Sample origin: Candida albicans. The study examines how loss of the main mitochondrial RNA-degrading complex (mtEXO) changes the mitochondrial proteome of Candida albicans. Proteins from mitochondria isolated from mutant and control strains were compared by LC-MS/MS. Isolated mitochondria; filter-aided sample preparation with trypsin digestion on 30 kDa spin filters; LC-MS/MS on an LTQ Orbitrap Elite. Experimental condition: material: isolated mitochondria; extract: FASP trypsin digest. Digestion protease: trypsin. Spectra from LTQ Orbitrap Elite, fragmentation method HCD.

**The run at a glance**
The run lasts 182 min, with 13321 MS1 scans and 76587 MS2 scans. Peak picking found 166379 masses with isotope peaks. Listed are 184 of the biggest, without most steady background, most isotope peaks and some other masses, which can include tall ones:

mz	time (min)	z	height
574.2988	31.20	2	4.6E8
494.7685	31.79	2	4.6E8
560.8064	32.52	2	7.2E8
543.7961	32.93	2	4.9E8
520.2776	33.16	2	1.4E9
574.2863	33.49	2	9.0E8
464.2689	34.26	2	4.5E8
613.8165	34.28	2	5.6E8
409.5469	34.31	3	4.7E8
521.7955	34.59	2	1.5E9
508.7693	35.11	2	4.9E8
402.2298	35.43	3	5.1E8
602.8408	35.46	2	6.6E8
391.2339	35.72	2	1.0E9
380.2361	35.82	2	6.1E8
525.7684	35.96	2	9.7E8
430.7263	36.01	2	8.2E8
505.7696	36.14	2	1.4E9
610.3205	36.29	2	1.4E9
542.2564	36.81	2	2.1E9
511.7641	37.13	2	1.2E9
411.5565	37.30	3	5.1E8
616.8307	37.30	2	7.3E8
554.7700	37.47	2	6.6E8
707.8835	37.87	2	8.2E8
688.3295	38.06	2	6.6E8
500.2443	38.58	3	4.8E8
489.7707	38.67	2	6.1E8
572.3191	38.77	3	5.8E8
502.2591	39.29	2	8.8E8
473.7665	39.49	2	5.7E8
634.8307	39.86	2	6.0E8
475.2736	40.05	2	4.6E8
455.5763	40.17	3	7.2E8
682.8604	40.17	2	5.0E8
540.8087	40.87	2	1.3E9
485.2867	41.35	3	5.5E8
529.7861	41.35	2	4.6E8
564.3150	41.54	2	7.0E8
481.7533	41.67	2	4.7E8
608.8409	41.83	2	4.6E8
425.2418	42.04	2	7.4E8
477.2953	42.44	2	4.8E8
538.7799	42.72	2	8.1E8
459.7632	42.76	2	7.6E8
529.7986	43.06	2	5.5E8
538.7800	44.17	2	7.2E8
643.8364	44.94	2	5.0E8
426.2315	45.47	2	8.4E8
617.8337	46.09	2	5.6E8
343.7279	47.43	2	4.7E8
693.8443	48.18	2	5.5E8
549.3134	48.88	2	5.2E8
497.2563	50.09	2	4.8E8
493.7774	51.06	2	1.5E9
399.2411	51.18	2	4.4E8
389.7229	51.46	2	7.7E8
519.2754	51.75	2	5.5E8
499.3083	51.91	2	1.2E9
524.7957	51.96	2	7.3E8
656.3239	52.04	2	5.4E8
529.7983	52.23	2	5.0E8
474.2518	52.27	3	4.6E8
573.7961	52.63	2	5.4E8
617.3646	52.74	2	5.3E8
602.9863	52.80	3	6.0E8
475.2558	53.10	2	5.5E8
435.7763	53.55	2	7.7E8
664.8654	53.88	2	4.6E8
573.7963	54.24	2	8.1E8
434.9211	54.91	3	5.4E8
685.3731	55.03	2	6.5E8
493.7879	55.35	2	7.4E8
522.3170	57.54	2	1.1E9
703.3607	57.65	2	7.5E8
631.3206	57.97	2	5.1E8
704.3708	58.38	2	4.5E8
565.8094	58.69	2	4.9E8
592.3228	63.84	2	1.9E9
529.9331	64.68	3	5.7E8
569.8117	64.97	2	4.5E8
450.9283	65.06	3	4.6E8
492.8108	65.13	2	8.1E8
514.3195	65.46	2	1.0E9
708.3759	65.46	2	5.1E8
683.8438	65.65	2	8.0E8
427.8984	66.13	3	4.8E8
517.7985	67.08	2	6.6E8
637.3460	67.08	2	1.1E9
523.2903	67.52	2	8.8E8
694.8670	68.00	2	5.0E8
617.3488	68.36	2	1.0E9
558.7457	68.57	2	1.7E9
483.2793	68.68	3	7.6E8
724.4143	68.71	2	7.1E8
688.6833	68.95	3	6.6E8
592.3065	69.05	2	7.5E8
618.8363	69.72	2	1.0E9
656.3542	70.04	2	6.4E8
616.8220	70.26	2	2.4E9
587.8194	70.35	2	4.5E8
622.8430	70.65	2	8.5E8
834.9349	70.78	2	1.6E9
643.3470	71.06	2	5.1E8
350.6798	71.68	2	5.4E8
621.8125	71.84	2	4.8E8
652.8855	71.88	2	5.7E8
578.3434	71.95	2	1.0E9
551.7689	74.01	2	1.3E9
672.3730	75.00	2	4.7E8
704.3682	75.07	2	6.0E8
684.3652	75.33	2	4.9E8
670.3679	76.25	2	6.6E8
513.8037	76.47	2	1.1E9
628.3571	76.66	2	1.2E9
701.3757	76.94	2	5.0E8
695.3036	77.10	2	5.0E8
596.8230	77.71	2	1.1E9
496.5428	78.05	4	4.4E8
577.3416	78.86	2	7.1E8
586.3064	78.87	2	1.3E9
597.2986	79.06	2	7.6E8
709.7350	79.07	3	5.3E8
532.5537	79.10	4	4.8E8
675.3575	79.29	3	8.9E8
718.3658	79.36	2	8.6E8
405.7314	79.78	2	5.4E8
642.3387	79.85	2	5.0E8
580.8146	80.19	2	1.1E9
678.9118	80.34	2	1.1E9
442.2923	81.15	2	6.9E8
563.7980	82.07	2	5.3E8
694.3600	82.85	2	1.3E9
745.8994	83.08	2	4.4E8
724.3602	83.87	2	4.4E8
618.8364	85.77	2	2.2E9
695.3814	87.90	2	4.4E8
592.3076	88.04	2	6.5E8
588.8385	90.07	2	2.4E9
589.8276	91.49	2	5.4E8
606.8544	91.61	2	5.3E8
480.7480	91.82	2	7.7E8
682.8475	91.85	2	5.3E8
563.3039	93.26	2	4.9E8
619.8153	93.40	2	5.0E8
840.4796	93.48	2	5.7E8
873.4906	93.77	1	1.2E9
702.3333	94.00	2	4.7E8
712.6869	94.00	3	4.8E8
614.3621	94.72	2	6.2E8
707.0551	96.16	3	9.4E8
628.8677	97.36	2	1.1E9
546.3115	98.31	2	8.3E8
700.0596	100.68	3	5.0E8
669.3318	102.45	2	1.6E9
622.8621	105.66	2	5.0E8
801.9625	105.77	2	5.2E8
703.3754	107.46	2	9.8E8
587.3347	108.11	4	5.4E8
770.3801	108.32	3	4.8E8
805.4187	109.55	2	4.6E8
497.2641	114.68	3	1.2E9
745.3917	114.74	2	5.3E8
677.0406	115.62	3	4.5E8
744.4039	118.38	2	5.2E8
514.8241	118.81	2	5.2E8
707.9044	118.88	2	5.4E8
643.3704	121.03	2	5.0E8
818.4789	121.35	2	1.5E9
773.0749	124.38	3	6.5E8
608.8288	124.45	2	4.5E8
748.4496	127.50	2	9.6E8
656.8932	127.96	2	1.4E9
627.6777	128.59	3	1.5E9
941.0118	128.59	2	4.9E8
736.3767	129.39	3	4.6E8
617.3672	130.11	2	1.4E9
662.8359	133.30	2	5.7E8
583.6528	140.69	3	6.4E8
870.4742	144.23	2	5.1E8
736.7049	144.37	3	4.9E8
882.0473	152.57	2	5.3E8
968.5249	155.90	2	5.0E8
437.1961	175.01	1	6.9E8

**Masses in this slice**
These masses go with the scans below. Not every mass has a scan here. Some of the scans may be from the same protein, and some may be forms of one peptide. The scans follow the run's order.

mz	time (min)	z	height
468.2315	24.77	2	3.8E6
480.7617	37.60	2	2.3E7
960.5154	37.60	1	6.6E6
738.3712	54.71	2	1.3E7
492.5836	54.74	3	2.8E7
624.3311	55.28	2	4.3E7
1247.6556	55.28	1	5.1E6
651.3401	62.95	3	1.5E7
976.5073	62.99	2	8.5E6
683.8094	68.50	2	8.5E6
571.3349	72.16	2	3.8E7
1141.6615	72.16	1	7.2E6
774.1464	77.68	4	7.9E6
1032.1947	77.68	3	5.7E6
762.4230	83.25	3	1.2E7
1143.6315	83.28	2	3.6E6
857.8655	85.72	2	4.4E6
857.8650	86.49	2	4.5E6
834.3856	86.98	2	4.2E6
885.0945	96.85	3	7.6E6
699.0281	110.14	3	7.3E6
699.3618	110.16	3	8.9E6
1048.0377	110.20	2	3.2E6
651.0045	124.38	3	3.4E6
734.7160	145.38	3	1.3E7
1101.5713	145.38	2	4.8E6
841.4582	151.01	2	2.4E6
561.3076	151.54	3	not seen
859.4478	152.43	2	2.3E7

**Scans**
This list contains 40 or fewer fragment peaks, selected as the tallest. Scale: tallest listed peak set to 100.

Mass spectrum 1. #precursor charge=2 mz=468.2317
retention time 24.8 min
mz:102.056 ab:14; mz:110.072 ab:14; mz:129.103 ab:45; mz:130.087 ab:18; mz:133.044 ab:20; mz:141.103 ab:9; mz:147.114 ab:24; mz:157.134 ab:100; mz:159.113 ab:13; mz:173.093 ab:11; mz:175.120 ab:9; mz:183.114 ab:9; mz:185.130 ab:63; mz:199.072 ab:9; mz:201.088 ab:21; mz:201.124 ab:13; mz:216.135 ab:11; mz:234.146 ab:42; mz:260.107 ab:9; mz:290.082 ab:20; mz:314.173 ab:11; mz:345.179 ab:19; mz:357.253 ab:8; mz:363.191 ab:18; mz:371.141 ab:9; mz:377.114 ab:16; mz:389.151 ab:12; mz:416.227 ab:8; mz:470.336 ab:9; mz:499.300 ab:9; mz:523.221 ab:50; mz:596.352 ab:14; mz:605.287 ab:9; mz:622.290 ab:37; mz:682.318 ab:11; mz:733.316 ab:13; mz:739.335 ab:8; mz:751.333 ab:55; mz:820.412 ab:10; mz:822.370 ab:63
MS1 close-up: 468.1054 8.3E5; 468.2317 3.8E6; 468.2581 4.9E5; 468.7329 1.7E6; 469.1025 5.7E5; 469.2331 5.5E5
Proposed peptides:
#1 LAEVC[+57.0215]ESK: near certain
Peak labels: y1 147.114, y2 234.146, y3 363.191, y4 523.221, y5 622.290, y6 751.333, y7 822.370, b2 185.130, b3 314.173, y1-H2O 129.103, y1-NH3 130.087, y2-H2O 216.135, y3-H2O 345.179, y6-H2O 733.316, a2 157.134, internal AE-CO 173.093, internal AE 201.088, internal VC[+57.0215] 260.107, internal C[+57.0215]E 290.082, internal EVC[+57.0215]-H2O 371.141, internal C[+57.0215]ES 377.114, internal EVC[+57.0215] 389.151, immonium E 102.056, immonium C(cam) 133.044

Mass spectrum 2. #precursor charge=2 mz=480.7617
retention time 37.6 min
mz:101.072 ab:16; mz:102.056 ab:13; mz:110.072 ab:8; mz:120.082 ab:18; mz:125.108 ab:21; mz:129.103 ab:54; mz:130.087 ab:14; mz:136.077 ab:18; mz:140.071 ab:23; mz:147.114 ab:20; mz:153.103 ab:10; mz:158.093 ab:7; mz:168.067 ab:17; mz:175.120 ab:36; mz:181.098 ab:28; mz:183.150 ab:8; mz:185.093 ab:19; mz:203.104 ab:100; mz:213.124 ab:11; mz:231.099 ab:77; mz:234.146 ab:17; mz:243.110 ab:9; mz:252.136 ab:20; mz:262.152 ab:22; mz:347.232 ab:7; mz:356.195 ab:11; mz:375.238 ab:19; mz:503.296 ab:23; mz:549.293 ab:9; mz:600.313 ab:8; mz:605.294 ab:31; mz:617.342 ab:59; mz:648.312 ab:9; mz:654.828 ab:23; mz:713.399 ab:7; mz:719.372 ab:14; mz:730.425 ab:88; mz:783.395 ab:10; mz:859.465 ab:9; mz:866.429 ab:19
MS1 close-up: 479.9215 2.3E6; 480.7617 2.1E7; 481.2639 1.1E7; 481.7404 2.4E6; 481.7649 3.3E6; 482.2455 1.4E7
Proposed peptides:
#1 TELNQLSR: near certain
Peak labels: y1 175.120, y2 262.152, y3 375.238, y4 503.296, y5 617.342, y6 730.425, y7 859.465, b2 231.099, y1-NH3 158.093, y5-NH3 600.313, y6-NH3 713.399, a2 203.104, internal NQ 243.110, internal LNQ 356.195, immonium Q 101.072, immonium E 102.056

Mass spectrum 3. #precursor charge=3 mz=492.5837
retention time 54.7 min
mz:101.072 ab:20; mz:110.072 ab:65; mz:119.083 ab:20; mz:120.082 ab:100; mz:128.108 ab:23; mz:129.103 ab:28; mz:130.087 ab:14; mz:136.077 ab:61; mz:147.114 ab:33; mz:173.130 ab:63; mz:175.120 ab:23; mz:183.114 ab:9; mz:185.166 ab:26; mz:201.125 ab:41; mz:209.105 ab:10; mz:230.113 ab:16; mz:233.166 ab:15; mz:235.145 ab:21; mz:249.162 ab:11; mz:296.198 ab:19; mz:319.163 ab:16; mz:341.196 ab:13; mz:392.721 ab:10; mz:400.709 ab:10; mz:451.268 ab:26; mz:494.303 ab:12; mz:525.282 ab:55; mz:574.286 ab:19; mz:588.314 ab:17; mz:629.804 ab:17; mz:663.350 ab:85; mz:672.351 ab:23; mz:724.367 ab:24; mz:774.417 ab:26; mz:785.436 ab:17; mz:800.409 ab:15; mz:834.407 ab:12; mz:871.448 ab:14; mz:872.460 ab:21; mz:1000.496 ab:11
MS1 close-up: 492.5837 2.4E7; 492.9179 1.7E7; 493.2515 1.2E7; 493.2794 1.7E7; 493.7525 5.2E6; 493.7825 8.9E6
Proposed peptides:
#1 VTQFEAHPDYIR: near certain
Peak labels: y1 175.120, y3 451.268, y5 663.350, y6 800.409, y6++ 400.709, y7 871.448, y8 1000.496, y9++ 574.286, b2 201.125, y10-NH3++ 629.804, b2-H2O 183.114, a2 173.130, internal AH 209.105, internal TQ 230.113, immonium Q 101.072, immonium H 110.072, immonium F 120.082, immonium Y 136.077
Probable co-eluting peptide: LSLFPSHGK [z=2] - y1 147.114, y3 341.196, y5 525.282, y6 672.351, y7 785.436

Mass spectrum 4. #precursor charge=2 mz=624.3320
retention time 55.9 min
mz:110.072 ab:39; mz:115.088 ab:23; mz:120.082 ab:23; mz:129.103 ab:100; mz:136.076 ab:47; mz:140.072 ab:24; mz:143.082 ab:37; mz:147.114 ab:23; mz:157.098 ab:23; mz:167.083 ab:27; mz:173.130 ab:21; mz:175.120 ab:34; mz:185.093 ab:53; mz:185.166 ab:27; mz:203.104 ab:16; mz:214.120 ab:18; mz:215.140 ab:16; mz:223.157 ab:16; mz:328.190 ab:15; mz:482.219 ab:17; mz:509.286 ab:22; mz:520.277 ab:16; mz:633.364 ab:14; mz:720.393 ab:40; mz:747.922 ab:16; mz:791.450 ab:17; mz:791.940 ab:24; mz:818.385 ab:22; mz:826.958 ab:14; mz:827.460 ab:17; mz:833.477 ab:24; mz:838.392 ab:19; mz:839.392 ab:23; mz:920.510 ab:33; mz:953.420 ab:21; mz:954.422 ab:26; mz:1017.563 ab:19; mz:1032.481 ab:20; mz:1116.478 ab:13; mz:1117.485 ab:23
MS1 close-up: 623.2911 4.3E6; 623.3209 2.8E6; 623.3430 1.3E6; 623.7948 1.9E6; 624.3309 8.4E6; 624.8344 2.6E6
Proposed peptides:
#1 ETPSLSLANSTK: near certain
Peak labels: y1 147.114, y5 520.277, y6 633.364, y7 720.393, y8 833.477, y9 920.510, y10 1017.563, y10++ 509.286, y1-H2O 129.103, a2 203.104

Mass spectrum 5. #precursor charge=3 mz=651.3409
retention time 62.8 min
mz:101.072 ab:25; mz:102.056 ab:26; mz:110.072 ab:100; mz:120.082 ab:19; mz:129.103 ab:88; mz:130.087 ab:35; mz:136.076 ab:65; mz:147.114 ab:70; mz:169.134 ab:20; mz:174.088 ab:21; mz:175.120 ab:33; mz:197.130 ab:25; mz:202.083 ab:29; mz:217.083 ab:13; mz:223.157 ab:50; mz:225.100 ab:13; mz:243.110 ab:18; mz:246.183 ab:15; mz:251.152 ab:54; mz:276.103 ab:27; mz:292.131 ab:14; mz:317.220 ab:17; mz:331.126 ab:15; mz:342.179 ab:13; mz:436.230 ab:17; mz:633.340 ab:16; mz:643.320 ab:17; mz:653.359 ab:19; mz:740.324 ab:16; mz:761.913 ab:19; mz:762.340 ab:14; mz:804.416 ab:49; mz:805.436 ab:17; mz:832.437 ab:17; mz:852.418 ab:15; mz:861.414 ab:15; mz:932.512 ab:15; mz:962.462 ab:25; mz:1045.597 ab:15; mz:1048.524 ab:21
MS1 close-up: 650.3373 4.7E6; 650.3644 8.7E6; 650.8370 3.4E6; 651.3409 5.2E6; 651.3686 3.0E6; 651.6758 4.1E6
Proposed peptides:
#1 NSEVYQSVIKPSSSEGLK: very likely
Peak labels: y1 147.114, y3 317.220, y8 804.416, y9 932.512, y10 1045.597, y14++ 761.913, b2 202.083, b3 331.126, y1-H2O 129.103, y1-NH3 130.087, a2 174.088, immonium Q 101.072, immonium E 102.056, immonium Y 136.076

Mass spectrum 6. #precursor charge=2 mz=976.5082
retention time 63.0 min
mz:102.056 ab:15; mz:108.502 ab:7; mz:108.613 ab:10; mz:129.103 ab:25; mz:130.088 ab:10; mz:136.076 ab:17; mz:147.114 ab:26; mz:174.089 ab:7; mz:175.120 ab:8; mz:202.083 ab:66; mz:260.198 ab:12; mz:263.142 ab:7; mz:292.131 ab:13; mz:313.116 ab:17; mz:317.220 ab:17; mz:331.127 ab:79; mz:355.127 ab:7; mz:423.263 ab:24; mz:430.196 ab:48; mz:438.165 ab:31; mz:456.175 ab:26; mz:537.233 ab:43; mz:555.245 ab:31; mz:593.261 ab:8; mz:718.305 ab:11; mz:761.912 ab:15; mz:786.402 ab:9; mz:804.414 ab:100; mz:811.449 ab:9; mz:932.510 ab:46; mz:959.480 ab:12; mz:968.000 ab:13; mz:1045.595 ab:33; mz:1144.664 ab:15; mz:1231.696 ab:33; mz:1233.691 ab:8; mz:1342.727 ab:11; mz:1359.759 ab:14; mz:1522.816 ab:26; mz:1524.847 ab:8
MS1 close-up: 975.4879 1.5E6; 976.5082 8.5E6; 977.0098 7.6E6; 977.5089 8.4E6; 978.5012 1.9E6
The same neutral mass as scan 5, at another charge and at about the same time. The peaks in common include scan 5's b2, b3, y1, y3, y8, y9, y10 and y14++.
Proposed peptides:
#1 NSEVYQSVIKPSSSEGLK: near certain
Peak labels: y1 147.114, y2 260.198, y3 317.220, y8 804.414, y9 932.510, y10 1045.595, y11 1144.664, y12 1231.696, y13 1359.759, y14 1522.816, y14++ 761.912, y15++ 811.449, b2 202.083, b3 331.127, b4 430.196, b5 593.261, y1-H2O 129.103, y1-NH3 130.088, y8-H2O 786.402, y13-NH3 1342.727, b3-H2O 313.116, a2 174.089, precursor-NH3++ 968.000, internal VY 263.142, internal YQ 292.131, immonium E 102.056, immonium Y 136.076

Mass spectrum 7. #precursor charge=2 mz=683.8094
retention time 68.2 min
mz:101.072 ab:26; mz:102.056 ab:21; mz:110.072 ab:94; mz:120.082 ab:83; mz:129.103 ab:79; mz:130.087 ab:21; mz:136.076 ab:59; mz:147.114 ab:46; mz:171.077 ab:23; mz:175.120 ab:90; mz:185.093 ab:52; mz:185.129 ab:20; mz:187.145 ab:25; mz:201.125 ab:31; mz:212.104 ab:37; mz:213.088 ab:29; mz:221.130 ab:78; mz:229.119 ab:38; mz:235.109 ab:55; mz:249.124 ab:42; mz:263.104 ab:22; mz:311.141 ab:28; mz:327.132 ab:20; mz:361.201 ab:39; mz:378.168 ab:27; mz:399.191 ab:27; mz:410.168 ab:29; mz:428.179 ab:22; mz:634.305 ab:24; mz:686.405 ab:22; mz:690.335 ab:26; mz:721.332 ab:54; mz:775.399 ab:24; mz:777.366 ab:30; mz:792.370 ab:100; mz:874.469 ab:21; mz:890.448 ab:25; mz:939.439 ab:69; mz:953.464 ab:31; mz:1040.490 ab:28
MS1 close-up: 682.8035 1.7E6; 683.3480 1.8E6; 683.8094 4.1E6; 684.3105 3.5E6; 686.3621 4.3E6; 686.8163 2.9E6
Proposed peptides:
#1 DPNTFASAC[+57.0215]LDR: near certain
Peak labels: y1 175.120, y5 634.305, y6 721.332, y7 792.370, y8 939.439, y9 1040.490, b2 213.088, b3 327.132, b4 428.179, b4-H2O 410.168, a2 185.093, immonium F 120.082

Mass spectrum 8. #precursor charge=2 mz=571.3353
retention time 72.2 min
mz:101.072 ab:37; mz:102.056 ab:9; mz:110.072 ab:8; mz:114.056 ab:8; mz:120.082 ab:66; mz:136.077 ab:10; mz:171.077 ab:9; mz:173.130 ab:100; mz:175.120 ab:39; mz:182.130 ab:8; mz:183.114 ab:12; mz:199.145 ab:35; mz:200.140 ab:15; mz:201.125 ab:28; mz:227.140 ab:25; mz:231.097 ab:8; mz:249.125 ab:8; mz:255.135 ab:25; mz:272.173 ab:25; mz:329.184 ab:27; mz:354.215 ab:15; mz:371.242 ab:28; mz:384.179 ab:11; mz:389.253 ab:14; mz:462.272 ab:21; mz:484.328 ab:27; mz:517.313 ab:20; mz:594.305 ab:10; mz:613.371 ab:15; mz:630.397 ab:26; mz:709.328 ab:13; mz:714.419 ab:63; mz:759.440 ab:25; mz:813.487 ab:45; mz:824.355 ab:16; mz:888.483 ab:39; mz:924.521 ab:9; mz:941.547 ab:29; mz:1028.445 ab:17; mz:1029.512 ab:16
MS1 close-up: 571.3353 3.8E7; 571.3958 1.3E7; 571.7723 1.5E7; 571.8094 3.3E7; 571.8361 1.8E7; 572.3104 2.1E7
Proposed peptides:
#1 SIQVTELPVR: near certain
Peak labels: y1 175.120, y3 371.242, y4 484.328, y5 613.371, y6 714.419, y7 813.487, y8 941.547, b2 201.125, b3 329.184, y3-NH3 354.215, y8-NH3 924.521, y8-H2O++ 462.272, b2-H2O 183.114, a2 173.130, internal TE 231.097, immonium Q 101.072, immonium E 102.056
Probable co-eluting peptide: LGFDDNASFR [z=2] - y5 594.305, y6 709.328, y7 824.355, y9 1028.445

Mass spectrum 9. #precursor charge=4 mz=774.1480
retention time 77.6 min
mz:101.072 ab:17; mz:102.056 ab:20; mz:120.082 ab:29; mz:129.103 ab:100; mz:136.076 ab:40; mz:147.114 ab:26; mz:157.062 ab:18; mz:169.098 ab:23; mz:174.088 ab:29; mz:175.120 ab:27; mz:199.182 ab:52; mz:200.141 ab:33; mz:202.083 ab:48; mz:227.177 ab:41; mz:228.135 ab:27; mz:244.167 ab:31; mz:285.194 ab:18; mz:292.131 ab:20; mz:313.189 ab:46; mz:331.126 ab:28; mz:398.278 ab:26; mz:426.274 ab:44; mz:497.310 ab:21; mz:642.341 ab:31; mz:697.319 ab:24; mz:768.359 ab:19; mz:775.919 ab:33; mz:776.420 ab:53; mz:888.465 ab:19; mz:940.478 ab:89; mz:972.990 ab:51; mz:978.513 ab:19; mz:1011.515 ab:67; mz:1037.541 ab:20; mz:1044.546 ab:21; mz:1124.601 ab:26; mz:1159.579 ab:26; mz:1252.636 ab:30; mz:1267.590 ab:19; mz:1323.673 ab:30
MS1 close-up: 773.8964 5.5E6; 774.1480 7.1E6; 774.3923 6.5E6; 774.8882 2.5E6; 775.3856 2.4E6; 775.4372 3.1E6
Proposed peptides:
#1 NSEVYQSVIKPSSSEGLKDGESLNLQQR isolated at M+1: very likely
Peak labels: y1 175.120, y9 1044.546, y10 1159.579, y18++ 972.990, y24+++ 888.465, b2 202.083, b3 331.126, y24-NH3++ 1323.673, a2 174.088, internal KPS 313.189, internal IKPS 426.274, immonium Q 101.072, immonium E 102.056, immonium Y 136.076

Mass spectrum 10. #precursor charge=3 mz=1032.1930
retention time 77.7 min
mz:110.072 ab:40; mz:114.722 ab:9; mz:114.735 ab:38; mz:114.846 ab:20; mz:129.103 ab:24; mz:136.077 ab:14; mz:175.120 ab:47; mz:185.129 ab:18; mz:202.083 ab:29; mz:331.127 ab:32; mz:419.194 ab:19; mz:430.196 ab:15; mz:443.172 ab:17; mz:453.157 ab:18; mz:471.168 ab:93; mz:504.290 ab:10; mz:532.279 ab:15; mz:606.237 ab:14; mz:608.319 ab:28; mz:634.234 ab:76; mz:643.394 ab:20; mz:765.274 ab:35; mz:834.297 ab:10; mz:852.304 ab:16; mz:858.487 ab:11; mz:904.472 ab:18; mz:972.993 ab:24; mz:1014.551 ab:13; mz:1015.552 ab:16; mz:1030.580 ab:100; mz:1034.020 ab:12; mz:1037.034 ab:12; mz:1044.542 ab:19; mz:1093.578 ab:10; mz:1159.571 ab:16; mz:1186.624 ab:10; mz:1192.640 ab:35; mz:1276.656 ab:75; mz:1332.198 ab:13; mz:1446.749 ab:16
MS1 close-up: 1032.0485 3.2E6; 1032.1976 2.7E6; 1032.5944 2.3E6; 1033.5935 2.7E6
Proposed peptides:
#1 NSEVYQSVIKPSSSEGLKDGESLNLQQR isolated at M+2: very likely
Peak labels: y1 175.120, y7 858.487, y9 1044.542, y10 1159.571, y18++ 972.993, y19++ 1037.034, y20++ 1093.578, y22++ 1186.624, y24++ 1332.198, b2 202.083, b3 331.127, b4 430.196, immonium Y 136.077

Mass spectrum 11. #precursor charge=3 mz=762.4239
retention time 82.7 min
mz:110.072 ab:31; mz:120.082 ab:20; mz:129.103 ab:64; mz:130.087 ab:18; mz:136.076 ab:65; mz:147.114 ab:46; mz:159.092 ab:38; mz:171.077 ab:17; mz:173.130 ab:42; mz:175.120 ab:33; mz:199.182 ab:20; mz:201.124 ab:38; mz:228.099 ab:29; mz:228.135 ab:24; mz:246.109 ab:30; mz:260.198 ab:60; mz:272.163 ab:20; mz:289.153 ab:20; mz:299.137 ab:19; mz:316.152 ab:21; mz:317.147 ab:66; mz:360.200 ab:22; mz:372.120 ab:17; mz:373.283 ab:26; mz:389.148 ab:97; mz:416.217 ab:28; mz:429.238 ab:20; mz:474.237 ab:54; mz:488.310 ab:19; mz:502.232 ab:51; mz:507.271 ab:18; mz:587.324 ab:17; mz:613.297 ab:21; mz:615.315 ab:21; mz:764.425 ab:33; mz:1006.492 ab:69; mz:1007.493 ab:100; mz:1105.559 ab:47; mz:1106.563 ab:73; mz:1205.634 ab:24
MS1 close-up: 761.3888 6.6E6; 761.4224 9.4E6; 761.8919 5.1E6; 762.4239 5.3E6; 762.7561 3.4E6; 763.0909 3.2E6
Proposed peptides:
#1 SIAVHPSKPYILTSSDDLTIK: toss-up
Peak labels: y1 147.114, y2 260.198, b2 201.124, b3 272.163, y1-H2O 129.103, y1-NH3 130.087, b6-H2O 587.324, a2 173.130, immonium H 110.072, immonium Y 136.076

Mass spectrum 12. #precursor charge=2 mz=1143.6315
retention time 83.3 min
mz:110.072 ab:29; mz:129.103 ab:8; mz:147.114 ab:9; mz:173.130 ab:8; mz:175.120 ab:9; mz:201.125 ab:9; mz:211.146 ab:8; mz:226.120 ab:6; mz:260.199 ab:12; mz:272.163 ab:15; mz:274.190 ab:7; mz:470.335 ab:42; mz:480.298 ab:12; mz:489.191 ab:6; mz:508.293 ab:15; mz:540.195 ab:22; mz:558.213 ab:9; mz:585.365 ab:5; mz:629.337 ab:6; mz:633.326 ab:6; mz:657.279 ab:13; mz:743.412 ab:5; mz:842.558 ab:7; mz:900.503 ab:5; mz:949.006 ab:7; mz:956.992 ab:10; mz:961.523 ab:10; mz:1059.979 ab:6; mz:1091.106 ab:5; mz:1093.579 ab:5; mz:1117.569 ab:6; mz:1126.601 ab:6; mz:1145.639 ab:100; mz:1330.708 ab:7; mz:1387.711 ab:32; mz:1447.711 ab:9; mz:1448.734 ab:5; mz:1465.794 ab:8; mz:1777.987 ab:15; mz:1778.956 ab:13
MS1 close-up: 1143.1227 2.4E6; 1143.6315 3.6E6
Proposed peptides:
#1 SIAVHPSKPYILTSSDDLTIK isolated at M+1: very likely
Peak labels: y1 147.114, y2 260.199, y13 1465.794, y16 1777.987, b2 201.125, b3 272.163, b5 508.293, y1-H2O 129.103, y20-NH3++ 1091.106, b9-NH3 900.503, a2 173.130, a5 480.298, immonium H 110.072

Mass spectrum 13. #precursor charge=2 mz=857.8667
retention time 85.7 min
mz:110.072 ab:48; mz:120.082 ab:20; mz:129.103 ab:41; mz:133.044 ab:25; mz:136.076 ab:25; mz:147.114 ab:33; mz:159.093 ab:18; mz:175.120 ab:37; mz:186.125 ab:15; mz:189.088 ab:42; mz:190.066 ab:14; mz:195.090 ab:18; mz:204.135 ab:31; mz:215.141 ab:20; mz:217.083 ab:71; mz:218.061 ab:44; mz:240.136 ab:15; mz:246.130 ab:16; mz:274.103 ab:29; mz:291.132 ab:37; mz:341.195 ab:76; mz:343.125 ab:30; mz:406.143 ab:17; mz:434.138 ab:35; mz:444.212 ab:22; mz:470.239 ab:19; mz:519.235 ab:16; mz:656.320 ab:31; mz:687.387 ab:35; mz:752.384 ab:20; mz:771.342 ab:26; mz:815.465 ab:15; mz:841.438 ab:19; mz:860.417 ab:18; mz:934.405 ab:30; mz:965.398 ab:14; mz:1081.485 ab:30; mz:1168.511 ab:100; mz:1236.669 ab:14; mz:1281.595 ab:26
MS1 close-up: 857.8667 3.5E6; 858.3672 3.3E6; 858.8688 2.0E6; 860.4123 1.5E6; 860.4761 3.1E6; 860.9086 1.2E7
Proposed peptides:
#1 SEGC[+57.0215]ISFYDWEHGK: near certain
Peak labels: y1 147.114, y2 204.135, y3 341.195, y4 470.239, y5 656.320, y6 771.342, y7 934.405, y8 1081.485, y9 1168.511, y10 1281.595, b2 217.083, b3 274.103, b4 434.138, y1-H2O 129.103, y2-H2O 186.125, a2 189.088, a4 406.143, internal GC[+57.0215]-CO 190.066, internal HG 195.090, internal GC[+57.0215] 218.061, immonium H 110.072, immonium F 120.082, immonium C(cam) 133.044, immonium Y 136.076, immonium W 159.093

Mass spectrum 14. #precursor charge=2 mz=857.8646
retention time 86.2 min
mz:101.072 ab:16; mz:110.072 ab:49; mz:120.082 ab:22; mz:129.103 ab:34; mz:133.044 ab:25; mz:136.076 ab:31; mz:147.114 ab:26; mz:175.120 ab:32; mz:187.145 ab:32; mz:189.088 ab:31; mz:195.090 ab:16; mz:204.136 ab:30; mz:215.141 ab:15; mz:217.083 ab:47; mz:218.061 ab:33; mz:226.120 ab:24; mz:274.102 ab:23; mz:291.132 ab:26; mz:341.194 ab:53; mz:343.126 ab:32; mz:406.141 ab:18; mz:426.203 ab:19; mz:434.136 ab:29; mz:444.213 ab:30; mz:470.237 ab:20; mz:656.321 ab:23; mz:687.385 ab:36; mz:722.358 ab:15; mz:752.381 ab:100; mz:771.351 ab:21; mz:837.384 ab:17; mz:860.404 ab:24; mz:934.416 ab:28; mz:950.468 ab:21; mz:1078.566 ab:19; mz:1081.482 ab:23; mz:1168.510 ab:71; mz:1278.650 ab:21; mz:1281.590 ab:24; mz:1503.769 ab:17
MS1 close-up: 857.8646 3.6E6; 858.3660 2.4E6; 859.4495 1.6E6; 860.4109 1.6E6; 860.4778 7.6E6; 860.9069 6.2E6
Same precursor as scan 13. Shared peaks include that scan's y3, y4, y5, y6, y7, y8, y9 and y10.
Proposed peptides:
#1 SEGC[+57.0215]ISFYDWEHGK: near certain
Peak labels: y1 147.114, y2 204.136, y3 341.194, y4 470.237, y5 656.321, y6 771.351, y7 934.416, y8 1081.482, y9 1168.510, y10 1281.590, b2 217.083, b3 274.102, b4 434.136, y1-H2O 129.103, a2 189.088, a4 406.141, internal HG 195.090, internal GC[+57.0215] 218.061, immonium H 110.072, immonium F 120.082, immonium C(cam) 133.044, immonium Y 136.076

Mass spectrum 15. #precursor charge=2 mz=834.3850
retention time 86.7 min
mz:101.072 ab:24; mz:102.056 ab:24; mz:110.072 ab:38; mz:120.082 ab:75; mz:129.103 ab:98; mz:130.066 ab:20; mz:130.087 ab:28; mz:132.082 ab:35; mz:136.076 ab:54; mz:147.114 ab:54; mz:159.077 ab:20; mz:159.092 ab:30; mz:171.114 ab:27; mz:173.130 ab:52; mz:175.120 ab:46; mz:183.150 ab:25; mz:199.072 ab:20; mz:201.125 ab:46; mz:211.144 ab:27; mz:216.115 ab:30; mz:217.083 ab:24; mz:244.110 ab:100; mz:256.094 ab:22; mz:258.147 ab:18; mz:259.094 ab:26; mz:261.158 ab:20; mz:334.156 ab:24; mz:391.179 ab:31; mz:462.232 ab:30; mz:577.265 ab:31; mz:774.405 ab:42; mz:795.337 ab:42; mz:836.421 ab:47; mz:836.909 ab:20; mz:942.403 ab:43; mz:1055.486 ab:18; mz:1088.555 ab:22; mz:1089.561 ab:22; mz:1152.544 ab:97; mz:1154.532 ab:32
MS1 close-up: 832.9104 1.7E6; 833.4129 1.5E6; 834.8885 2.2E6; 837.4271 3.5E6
Proposed peptides:
#1 LGSEEPLFSMDSNNK: near certain
Peak labels: y1 147.114, y2 261.158, y4 462.232, y5 577.265, y7 795.337, y8 942.403, y9 1055.486, y10 1152.544, b2 171.114, b3 258.147, y1-H2O 129.103, y1-NH3 130.087, immonium E 102.056, immonium F 120.082

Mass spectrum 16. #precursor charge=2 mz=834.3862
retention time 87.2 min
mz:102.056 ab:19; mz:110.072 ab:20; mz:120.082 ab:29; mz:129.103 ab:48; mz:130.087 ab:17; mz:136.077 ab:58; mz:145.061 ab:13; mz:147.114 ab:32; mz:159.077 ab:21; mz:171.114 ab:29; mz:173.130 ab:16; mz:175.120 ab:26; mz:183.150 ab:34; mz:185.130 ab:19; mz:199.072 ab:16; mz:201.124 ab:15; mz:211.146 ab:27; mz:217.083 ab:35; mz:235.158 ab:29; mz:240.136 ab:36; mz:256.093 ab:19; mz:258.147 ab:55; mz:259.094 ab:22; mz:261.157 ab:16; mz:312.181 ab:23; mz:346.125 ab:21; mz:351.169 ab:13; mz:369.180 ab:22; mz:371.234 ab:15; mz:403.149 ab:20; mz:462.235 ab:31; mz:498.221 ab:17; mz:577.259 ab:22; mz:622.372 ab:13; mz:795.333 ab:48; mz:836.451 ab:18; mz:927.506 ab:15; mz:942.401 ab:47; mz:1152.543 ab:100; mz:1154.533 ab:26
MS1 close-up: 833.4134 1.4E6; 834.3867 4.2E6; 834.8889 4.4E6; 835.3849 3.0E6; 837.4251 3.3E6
Same precursor as scan 15. The peaks in common include scan 15's b3, y1, y2, y4, y5, y7, y8 and y10.
Proposed peptides:
#1 LGSEEPLFSMDSNNK: near certain
Peak labels: y1 147.114, y2 261.157, y4 462.235, y5 577.259, y7 795.333, y8 942.401, y10 1152.543, b2 171.114, b3 258.147, y1-H2O 129.103, y1-NH3 130.087, b3-H2O 240.136, b4-H2O 369.180, b5-H2O 498.221, internal GS 145.061, internal PL-CO 183.150, internal SE-H2O 199.072, internal PL 211.146, internal SE 217.083, internal EE 259.094, internal SEE 346.125, internal GSEE 403.149, immonium E 102.056, immonium F 120.082

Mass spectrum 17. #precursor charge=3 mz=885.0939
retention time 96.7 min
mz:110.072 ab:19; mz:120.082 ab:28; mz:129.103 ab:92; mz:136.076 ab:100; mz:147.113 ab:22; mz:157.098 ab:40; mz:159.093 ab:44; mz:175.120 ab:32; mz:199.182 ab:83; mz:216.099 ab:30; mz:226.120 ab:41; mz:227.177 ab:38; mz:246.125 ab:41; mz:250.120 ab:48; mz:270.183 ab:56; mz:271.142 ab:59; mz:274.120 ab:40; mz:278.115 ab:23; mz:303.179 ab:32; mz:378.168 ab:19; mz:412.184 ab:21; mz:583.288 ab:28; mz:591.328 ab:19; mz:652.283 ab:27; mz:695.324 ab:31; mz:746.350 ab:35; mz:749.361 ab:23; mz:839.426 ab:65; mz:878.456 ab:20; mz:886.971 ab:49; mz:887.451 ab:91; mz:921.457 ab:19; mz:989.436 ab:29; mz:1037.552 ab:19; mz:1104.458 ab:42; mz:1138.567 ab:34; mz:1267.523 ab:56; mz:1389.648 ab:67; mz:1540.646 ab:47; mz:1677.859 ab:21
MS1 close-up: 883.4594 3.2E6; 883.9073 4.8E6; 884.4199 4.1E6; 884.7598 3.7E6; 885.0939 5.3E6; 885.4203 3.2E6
Proposed peptides:
#1 GVNYVDYYPQADKPYLITSSDDK isolated at M+2: very likely
Peak labels: y1 147.113, y6 652.283, y8 878.456, y10 1138.567, y15++ 839.426, b2 157.098, b3 271.142, a2 129.103, internal YVD 378.168, internal PQAD 412.184, immonium Y 136.076

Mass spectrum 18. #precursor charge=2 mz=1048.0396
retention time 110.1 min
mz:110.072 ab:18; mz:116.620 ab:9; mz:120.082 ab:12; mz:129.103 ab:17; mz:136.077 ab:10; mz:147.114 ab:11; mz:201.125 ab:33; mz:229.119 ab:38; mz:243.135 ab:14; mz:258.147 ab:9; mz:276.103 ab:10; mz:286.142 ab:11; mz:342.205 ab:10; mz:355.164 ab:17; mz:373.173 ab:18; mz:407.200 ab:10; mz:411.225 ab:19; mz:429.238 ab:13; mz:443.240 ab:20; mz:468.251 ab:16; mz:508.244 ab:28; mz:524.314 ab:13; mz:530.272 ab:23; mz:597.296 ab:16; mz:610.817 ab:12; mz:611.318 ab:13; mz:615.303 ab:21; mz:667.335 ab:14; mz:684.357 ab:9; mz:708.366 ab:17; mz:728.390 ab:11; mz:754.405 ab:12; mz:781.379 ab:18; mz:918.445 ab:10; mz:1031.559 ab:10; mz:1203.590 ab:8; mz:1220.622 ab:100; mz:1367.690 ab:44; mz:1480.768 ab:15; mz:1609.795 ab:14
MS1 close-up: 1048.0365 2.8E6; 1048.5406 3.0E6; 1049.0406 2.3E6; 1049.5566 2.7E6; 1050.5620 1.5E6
Proposed peptides:
#1 DLGSIEIFPQTLNHSPNGR: near certain
Peak labels: y4 443.240, y5 530.272, y6 667.335, y7 781.379, y11 1220.622, y11++ 610.817, y12 1367.690, y12++ 684.357, y13 1480.768, b2 229.119, b3 286.142, b4 373.173, b6 615.303, b7 728.390, y11-NH3 1203.590, b4-H2O 355.164, b5-H2O 468.251, b6-H2O 597.296, a2 201.125, a3 258.147, internal IE 243.135, immonium H 110.072, immonium F 120.082, y11++ isotope 611.318

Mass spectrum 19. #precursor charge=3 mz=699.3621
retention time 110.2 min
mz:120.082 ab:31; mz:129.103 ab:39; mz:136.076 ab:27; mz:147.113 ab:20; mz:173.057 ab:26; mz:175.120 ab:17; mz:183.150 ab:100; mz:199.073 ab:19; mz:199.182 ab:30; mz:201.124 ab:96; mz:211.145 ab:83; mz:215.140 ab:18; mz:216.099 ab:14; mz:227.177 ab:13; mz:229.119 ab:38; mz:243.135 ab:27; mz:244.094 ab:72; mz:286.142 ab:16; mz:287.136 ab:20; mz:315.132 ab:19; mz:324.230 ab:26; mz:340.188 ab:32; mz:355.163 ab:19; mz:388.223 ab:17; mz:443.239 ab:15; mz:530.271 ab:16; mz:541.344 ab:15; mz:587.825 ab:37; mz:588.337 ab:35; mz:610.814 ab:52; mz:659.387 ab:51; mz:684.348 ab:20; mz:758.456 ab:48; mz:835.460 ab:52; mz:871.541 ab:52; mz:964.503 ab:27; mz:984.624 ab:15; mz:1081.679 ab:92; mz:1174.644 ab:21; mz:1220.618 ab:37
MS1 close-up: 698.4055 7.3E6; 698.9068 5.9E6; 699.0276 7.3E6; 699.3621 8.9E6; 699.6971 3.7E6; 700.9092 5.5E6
Proposed peptides:
#1 DLGSIEIFPQTLNHSPNGR isolated at M+1: very likely
Peak labels: y1 175.120, y4 443.239, y5 530.271, y11 1220.618, y11++ 610.814, y12++ 684.348, b2 229.119, b3 286.142, b4-H2O 355.163, a2 201.124, immonium F 120.082

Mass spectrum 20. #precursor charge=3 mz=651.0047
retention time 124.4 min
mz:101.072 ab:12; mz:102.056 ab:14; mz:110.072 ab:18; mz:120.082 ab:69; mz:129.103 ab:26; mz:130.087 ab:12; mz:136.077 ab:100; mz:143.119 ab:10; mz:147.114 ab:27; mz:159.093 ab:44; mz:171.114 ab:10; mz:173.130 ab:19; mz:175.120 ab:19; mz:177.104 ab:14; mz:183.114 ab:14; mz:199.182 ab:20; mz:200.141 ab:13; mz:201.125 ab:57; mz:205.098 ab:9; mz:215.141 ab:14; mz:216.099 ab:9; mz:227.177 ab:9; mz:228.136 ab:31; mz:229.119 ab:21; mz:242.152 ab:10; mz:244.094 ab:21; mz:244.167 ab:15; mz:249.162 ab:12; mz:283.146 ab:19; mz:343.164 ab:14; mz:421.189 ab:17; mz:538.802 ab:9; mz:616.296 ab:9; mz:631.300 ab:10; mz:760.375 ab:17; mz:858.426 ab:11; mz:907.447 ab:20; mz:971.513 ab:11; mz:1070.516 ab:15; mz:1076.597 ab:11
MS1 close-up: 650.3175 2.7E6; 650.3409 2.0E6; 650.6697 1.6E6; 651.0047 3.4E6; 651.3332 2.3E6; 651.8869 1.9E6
Proposed peptides:
#1 LNYFVGGEVINLGHFDR isolated at M+1: likely
Peak labels: y1 175.120, y5 631.300, y7 858.426, y8 971.513, b2 228.136, a2 200.141, internal GGE 244.094, internal VGGE 343.164, immonium E 102.056, immonium H 110.072, immonium F 120.082, immonium Y 136.077

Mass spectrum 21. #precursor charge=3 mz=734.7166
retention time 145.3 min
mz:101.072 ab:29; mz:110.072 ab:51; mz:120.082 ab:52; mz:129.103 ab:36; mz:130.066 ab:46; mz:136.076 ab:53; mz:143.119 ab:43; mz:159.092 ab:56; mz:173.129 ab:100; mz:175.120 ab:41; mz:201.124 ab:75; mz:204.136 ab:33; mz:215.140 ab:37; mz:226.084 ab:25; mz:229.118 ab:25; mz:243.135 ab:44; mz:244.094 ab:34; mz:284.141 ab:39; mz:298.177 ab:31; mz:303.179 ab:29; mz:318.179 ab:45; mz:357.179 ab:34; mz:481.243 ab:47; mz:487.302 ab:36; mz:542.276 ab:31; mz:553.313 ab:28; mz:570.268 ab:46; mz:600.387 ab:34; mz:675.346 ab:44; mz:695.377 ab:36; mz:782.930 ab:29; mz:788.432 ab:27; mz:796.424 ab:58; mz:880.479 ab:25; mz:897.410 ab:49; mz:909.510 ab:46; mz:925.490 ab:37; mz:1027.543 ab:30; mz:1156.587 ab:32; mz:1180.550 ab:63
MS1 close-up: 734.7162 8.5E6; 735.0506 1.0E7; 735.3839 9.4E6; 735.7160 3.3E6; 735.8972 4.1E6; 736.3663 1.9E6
Proposed peptides:
#1 GIDFHPTEPWILTTLYNGK: near certain
Peak labels: y2 204.136, y3 318.179, y4 481.243, y6 695.377, y7 796.424, y8 909.510, b5 570.268, b8 897.410, b10 1180.550, y1-H2O 129.103, a2 143.119, a5 542.276, internal ID-CO 201.124, internal LT 215.140, internal ID 229.118, internal PW 284.141, immonium H 110.072, immonium F 120.082, immonium Y 136.076, immonium W 159.092

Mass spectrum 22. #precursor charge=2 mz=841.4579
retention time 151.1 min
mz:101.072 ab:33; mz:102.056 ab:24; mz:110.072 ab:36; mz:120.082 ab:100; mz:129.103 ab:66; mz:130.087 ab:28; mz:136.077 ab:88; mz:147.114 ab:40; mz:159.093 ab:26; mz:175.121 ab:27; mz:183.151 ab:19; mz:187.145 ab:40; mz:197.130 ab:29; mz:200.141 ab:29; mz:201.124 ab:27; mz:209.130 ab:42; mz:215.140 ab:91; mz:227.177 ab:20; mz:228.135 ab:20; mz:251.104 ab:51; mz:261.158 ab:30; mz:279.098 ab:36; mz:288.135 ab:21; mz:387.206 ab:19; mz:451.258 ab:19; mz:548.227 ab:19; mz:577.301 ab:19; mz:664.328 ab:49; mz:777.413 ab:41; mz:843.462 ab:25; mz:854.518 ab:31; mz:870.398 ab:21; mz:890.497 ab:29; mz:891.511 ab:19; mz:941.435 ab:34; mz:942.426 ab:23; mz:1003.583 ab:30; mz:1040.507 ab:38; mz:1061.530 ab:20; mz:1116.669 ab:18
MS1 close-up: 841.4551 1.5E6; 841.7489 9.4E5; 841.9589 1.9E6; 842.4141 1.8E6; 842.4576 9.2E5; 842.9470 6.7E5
Proposed peptides:
#1 DYSSLLLLLSSTQNK: near certain
Peak labels: y1 147.114, y2 261.158, y5 577.301, y6 664.328, y7 777.413, y8 890.497, y9 1003.583, y10 1116.669, b2 279.098, y1-H2O 129.103, y1-NH3 130.087, a2 251.104, immonium Q 101.072, immonium Y 136.077

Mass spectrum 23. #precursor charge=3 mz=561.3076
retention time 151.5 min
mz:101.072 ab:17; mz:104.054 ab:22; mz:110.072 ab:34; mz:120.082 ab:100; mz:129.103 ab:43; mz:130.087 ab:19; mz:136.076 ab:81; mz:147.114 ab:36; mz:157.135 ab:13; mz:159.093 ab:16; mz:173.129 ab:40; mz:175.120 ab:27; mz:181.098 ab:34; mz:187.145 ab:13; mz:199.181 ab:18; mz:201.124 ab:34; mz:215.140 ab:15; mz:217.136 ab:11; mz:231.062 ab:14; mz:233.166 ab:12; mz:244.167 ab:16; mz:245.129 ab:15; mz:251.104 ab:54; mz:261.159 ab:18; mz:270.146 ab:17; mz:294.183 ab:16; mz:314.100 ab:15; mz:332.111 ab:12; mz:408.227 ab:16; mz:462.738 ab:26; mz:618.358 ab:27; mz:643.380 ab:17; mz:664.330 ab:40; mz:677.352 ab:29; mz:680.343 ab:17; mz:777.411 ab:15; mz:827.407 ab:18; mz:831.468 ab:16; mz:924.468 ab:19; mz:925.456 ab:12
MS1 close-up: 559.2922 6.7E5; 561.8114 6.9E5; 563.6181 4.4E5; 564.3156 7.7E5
The same neutral mass as scan 22, in a different charge state and at about the same time. The peaks in common include that scan's y1, y2, y6 and y7.
Proposed peptides:
#1 DYSSLLLLLSSTQNK: very likely
Peak labels: y1 147.114, y2 261.159, y6 664.330, y7 777.411, y1-H2O 129.103, y1-NH3 130.087, a2 251.104, immonium Q 101.072, immonium Y 136.076

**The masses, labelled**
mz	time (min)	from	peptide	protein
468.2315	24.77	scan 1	LAEVC[+57.0215]ESK	SEC27
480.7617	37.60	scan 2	TELNQLSR	SEC27
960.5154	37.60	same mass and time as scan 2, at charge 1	TELNQLSR	SEC27
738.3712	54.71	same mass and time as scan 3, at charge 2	VTQFEAHPDYIR	SEC27
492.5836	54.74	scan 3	VTQFEAHPDYIR	SEC27
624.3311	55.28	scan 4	ETPSLSLANSTK	SEC27
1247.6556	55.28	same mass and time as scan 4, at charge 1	ETPSLSLANSTK	SEC27
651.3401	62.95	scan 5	NSEVYQSVIKPSSSEGLK	SEC27
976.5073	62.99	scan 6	NSEVYQSVIKPSSSEGLK	SEC27
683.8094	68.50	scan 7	DPNTFASAC[+57.0215]LDR	SEC27
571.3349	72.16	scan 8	SIQVTELPVR	SEC27
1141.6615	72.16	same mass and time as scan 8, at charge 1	SIQVTELPVR	SEC27
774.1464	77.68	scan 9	NSEVYQSVIKPSSSEGLKDGESLNLQQR isolated at M+1	SEC27
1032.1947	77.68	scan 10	NSEVYQSVIKPSSSEGLKDGESLNLQQR isolated at M+2	SEC27
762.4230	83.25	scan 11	SIAVHPSKPYILTSSDDLTIK (uncertain)	SEC27, if the peptide is right
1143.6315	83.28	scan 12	SIAVHPSKPYILTSSDDLTIK isolated at M+1	SEC27
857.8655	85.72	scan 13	SEGC[+57.0215]ISFYDWEHGK	SEC27
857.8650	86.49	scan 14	SEGC[+57.0215]ISFYDWEHGK	SEC27
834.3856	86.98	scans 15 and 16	LGSEEPLFSMDSNNK	SEC27
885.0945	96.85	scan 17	GVNYVDYYPQADKPYLITSSDDK isolated at M+2	SEC27
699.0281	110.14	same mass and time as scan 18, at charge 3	DLGSIEIFPQTLNHSPNGR	SEC27
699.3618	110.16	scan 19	DLGSIEIFPQTLNHSPNGR isolated at M+1	SEC27
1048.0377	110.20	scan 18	DLGSIEIFPQTLNHSPNGR	SEC27
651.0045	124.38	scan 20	LNYFVGGEVINLGHFDR isolated at M+1 (uncertain)	SEC27, if the peptide is right
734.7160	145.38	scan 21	GIDFHPTEPWILTTLYNGK	SEC27
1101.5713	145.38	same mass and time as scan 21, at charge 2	GIDFHPTEPWILTTLYNGK	SEC27
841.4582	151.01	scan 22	DYSSLLLLLSSTQNK	SEC27
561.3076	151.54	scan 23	DYSSLLLLLSSTQNK	SEC27
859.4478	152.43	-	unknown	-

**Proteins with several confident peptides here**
- Scans 1, 2, 3, 4, 5, 6, 7, 8, 9, 10, 12, 13, 14, 15, 16, 17, 18, 19, 21, 22 and 23: 15 peptides of Coatomer subunit beta' (SEC27, A0A1D8PPV5). These scans cover residues 18-36, 50-59, 90-122, 152-163, 186-208, 298-312, 318-364, 446-459, 676-683, 727-738, 764-778 and 784-791 of its 939 residues. Scans 11 and 20 may belong here too.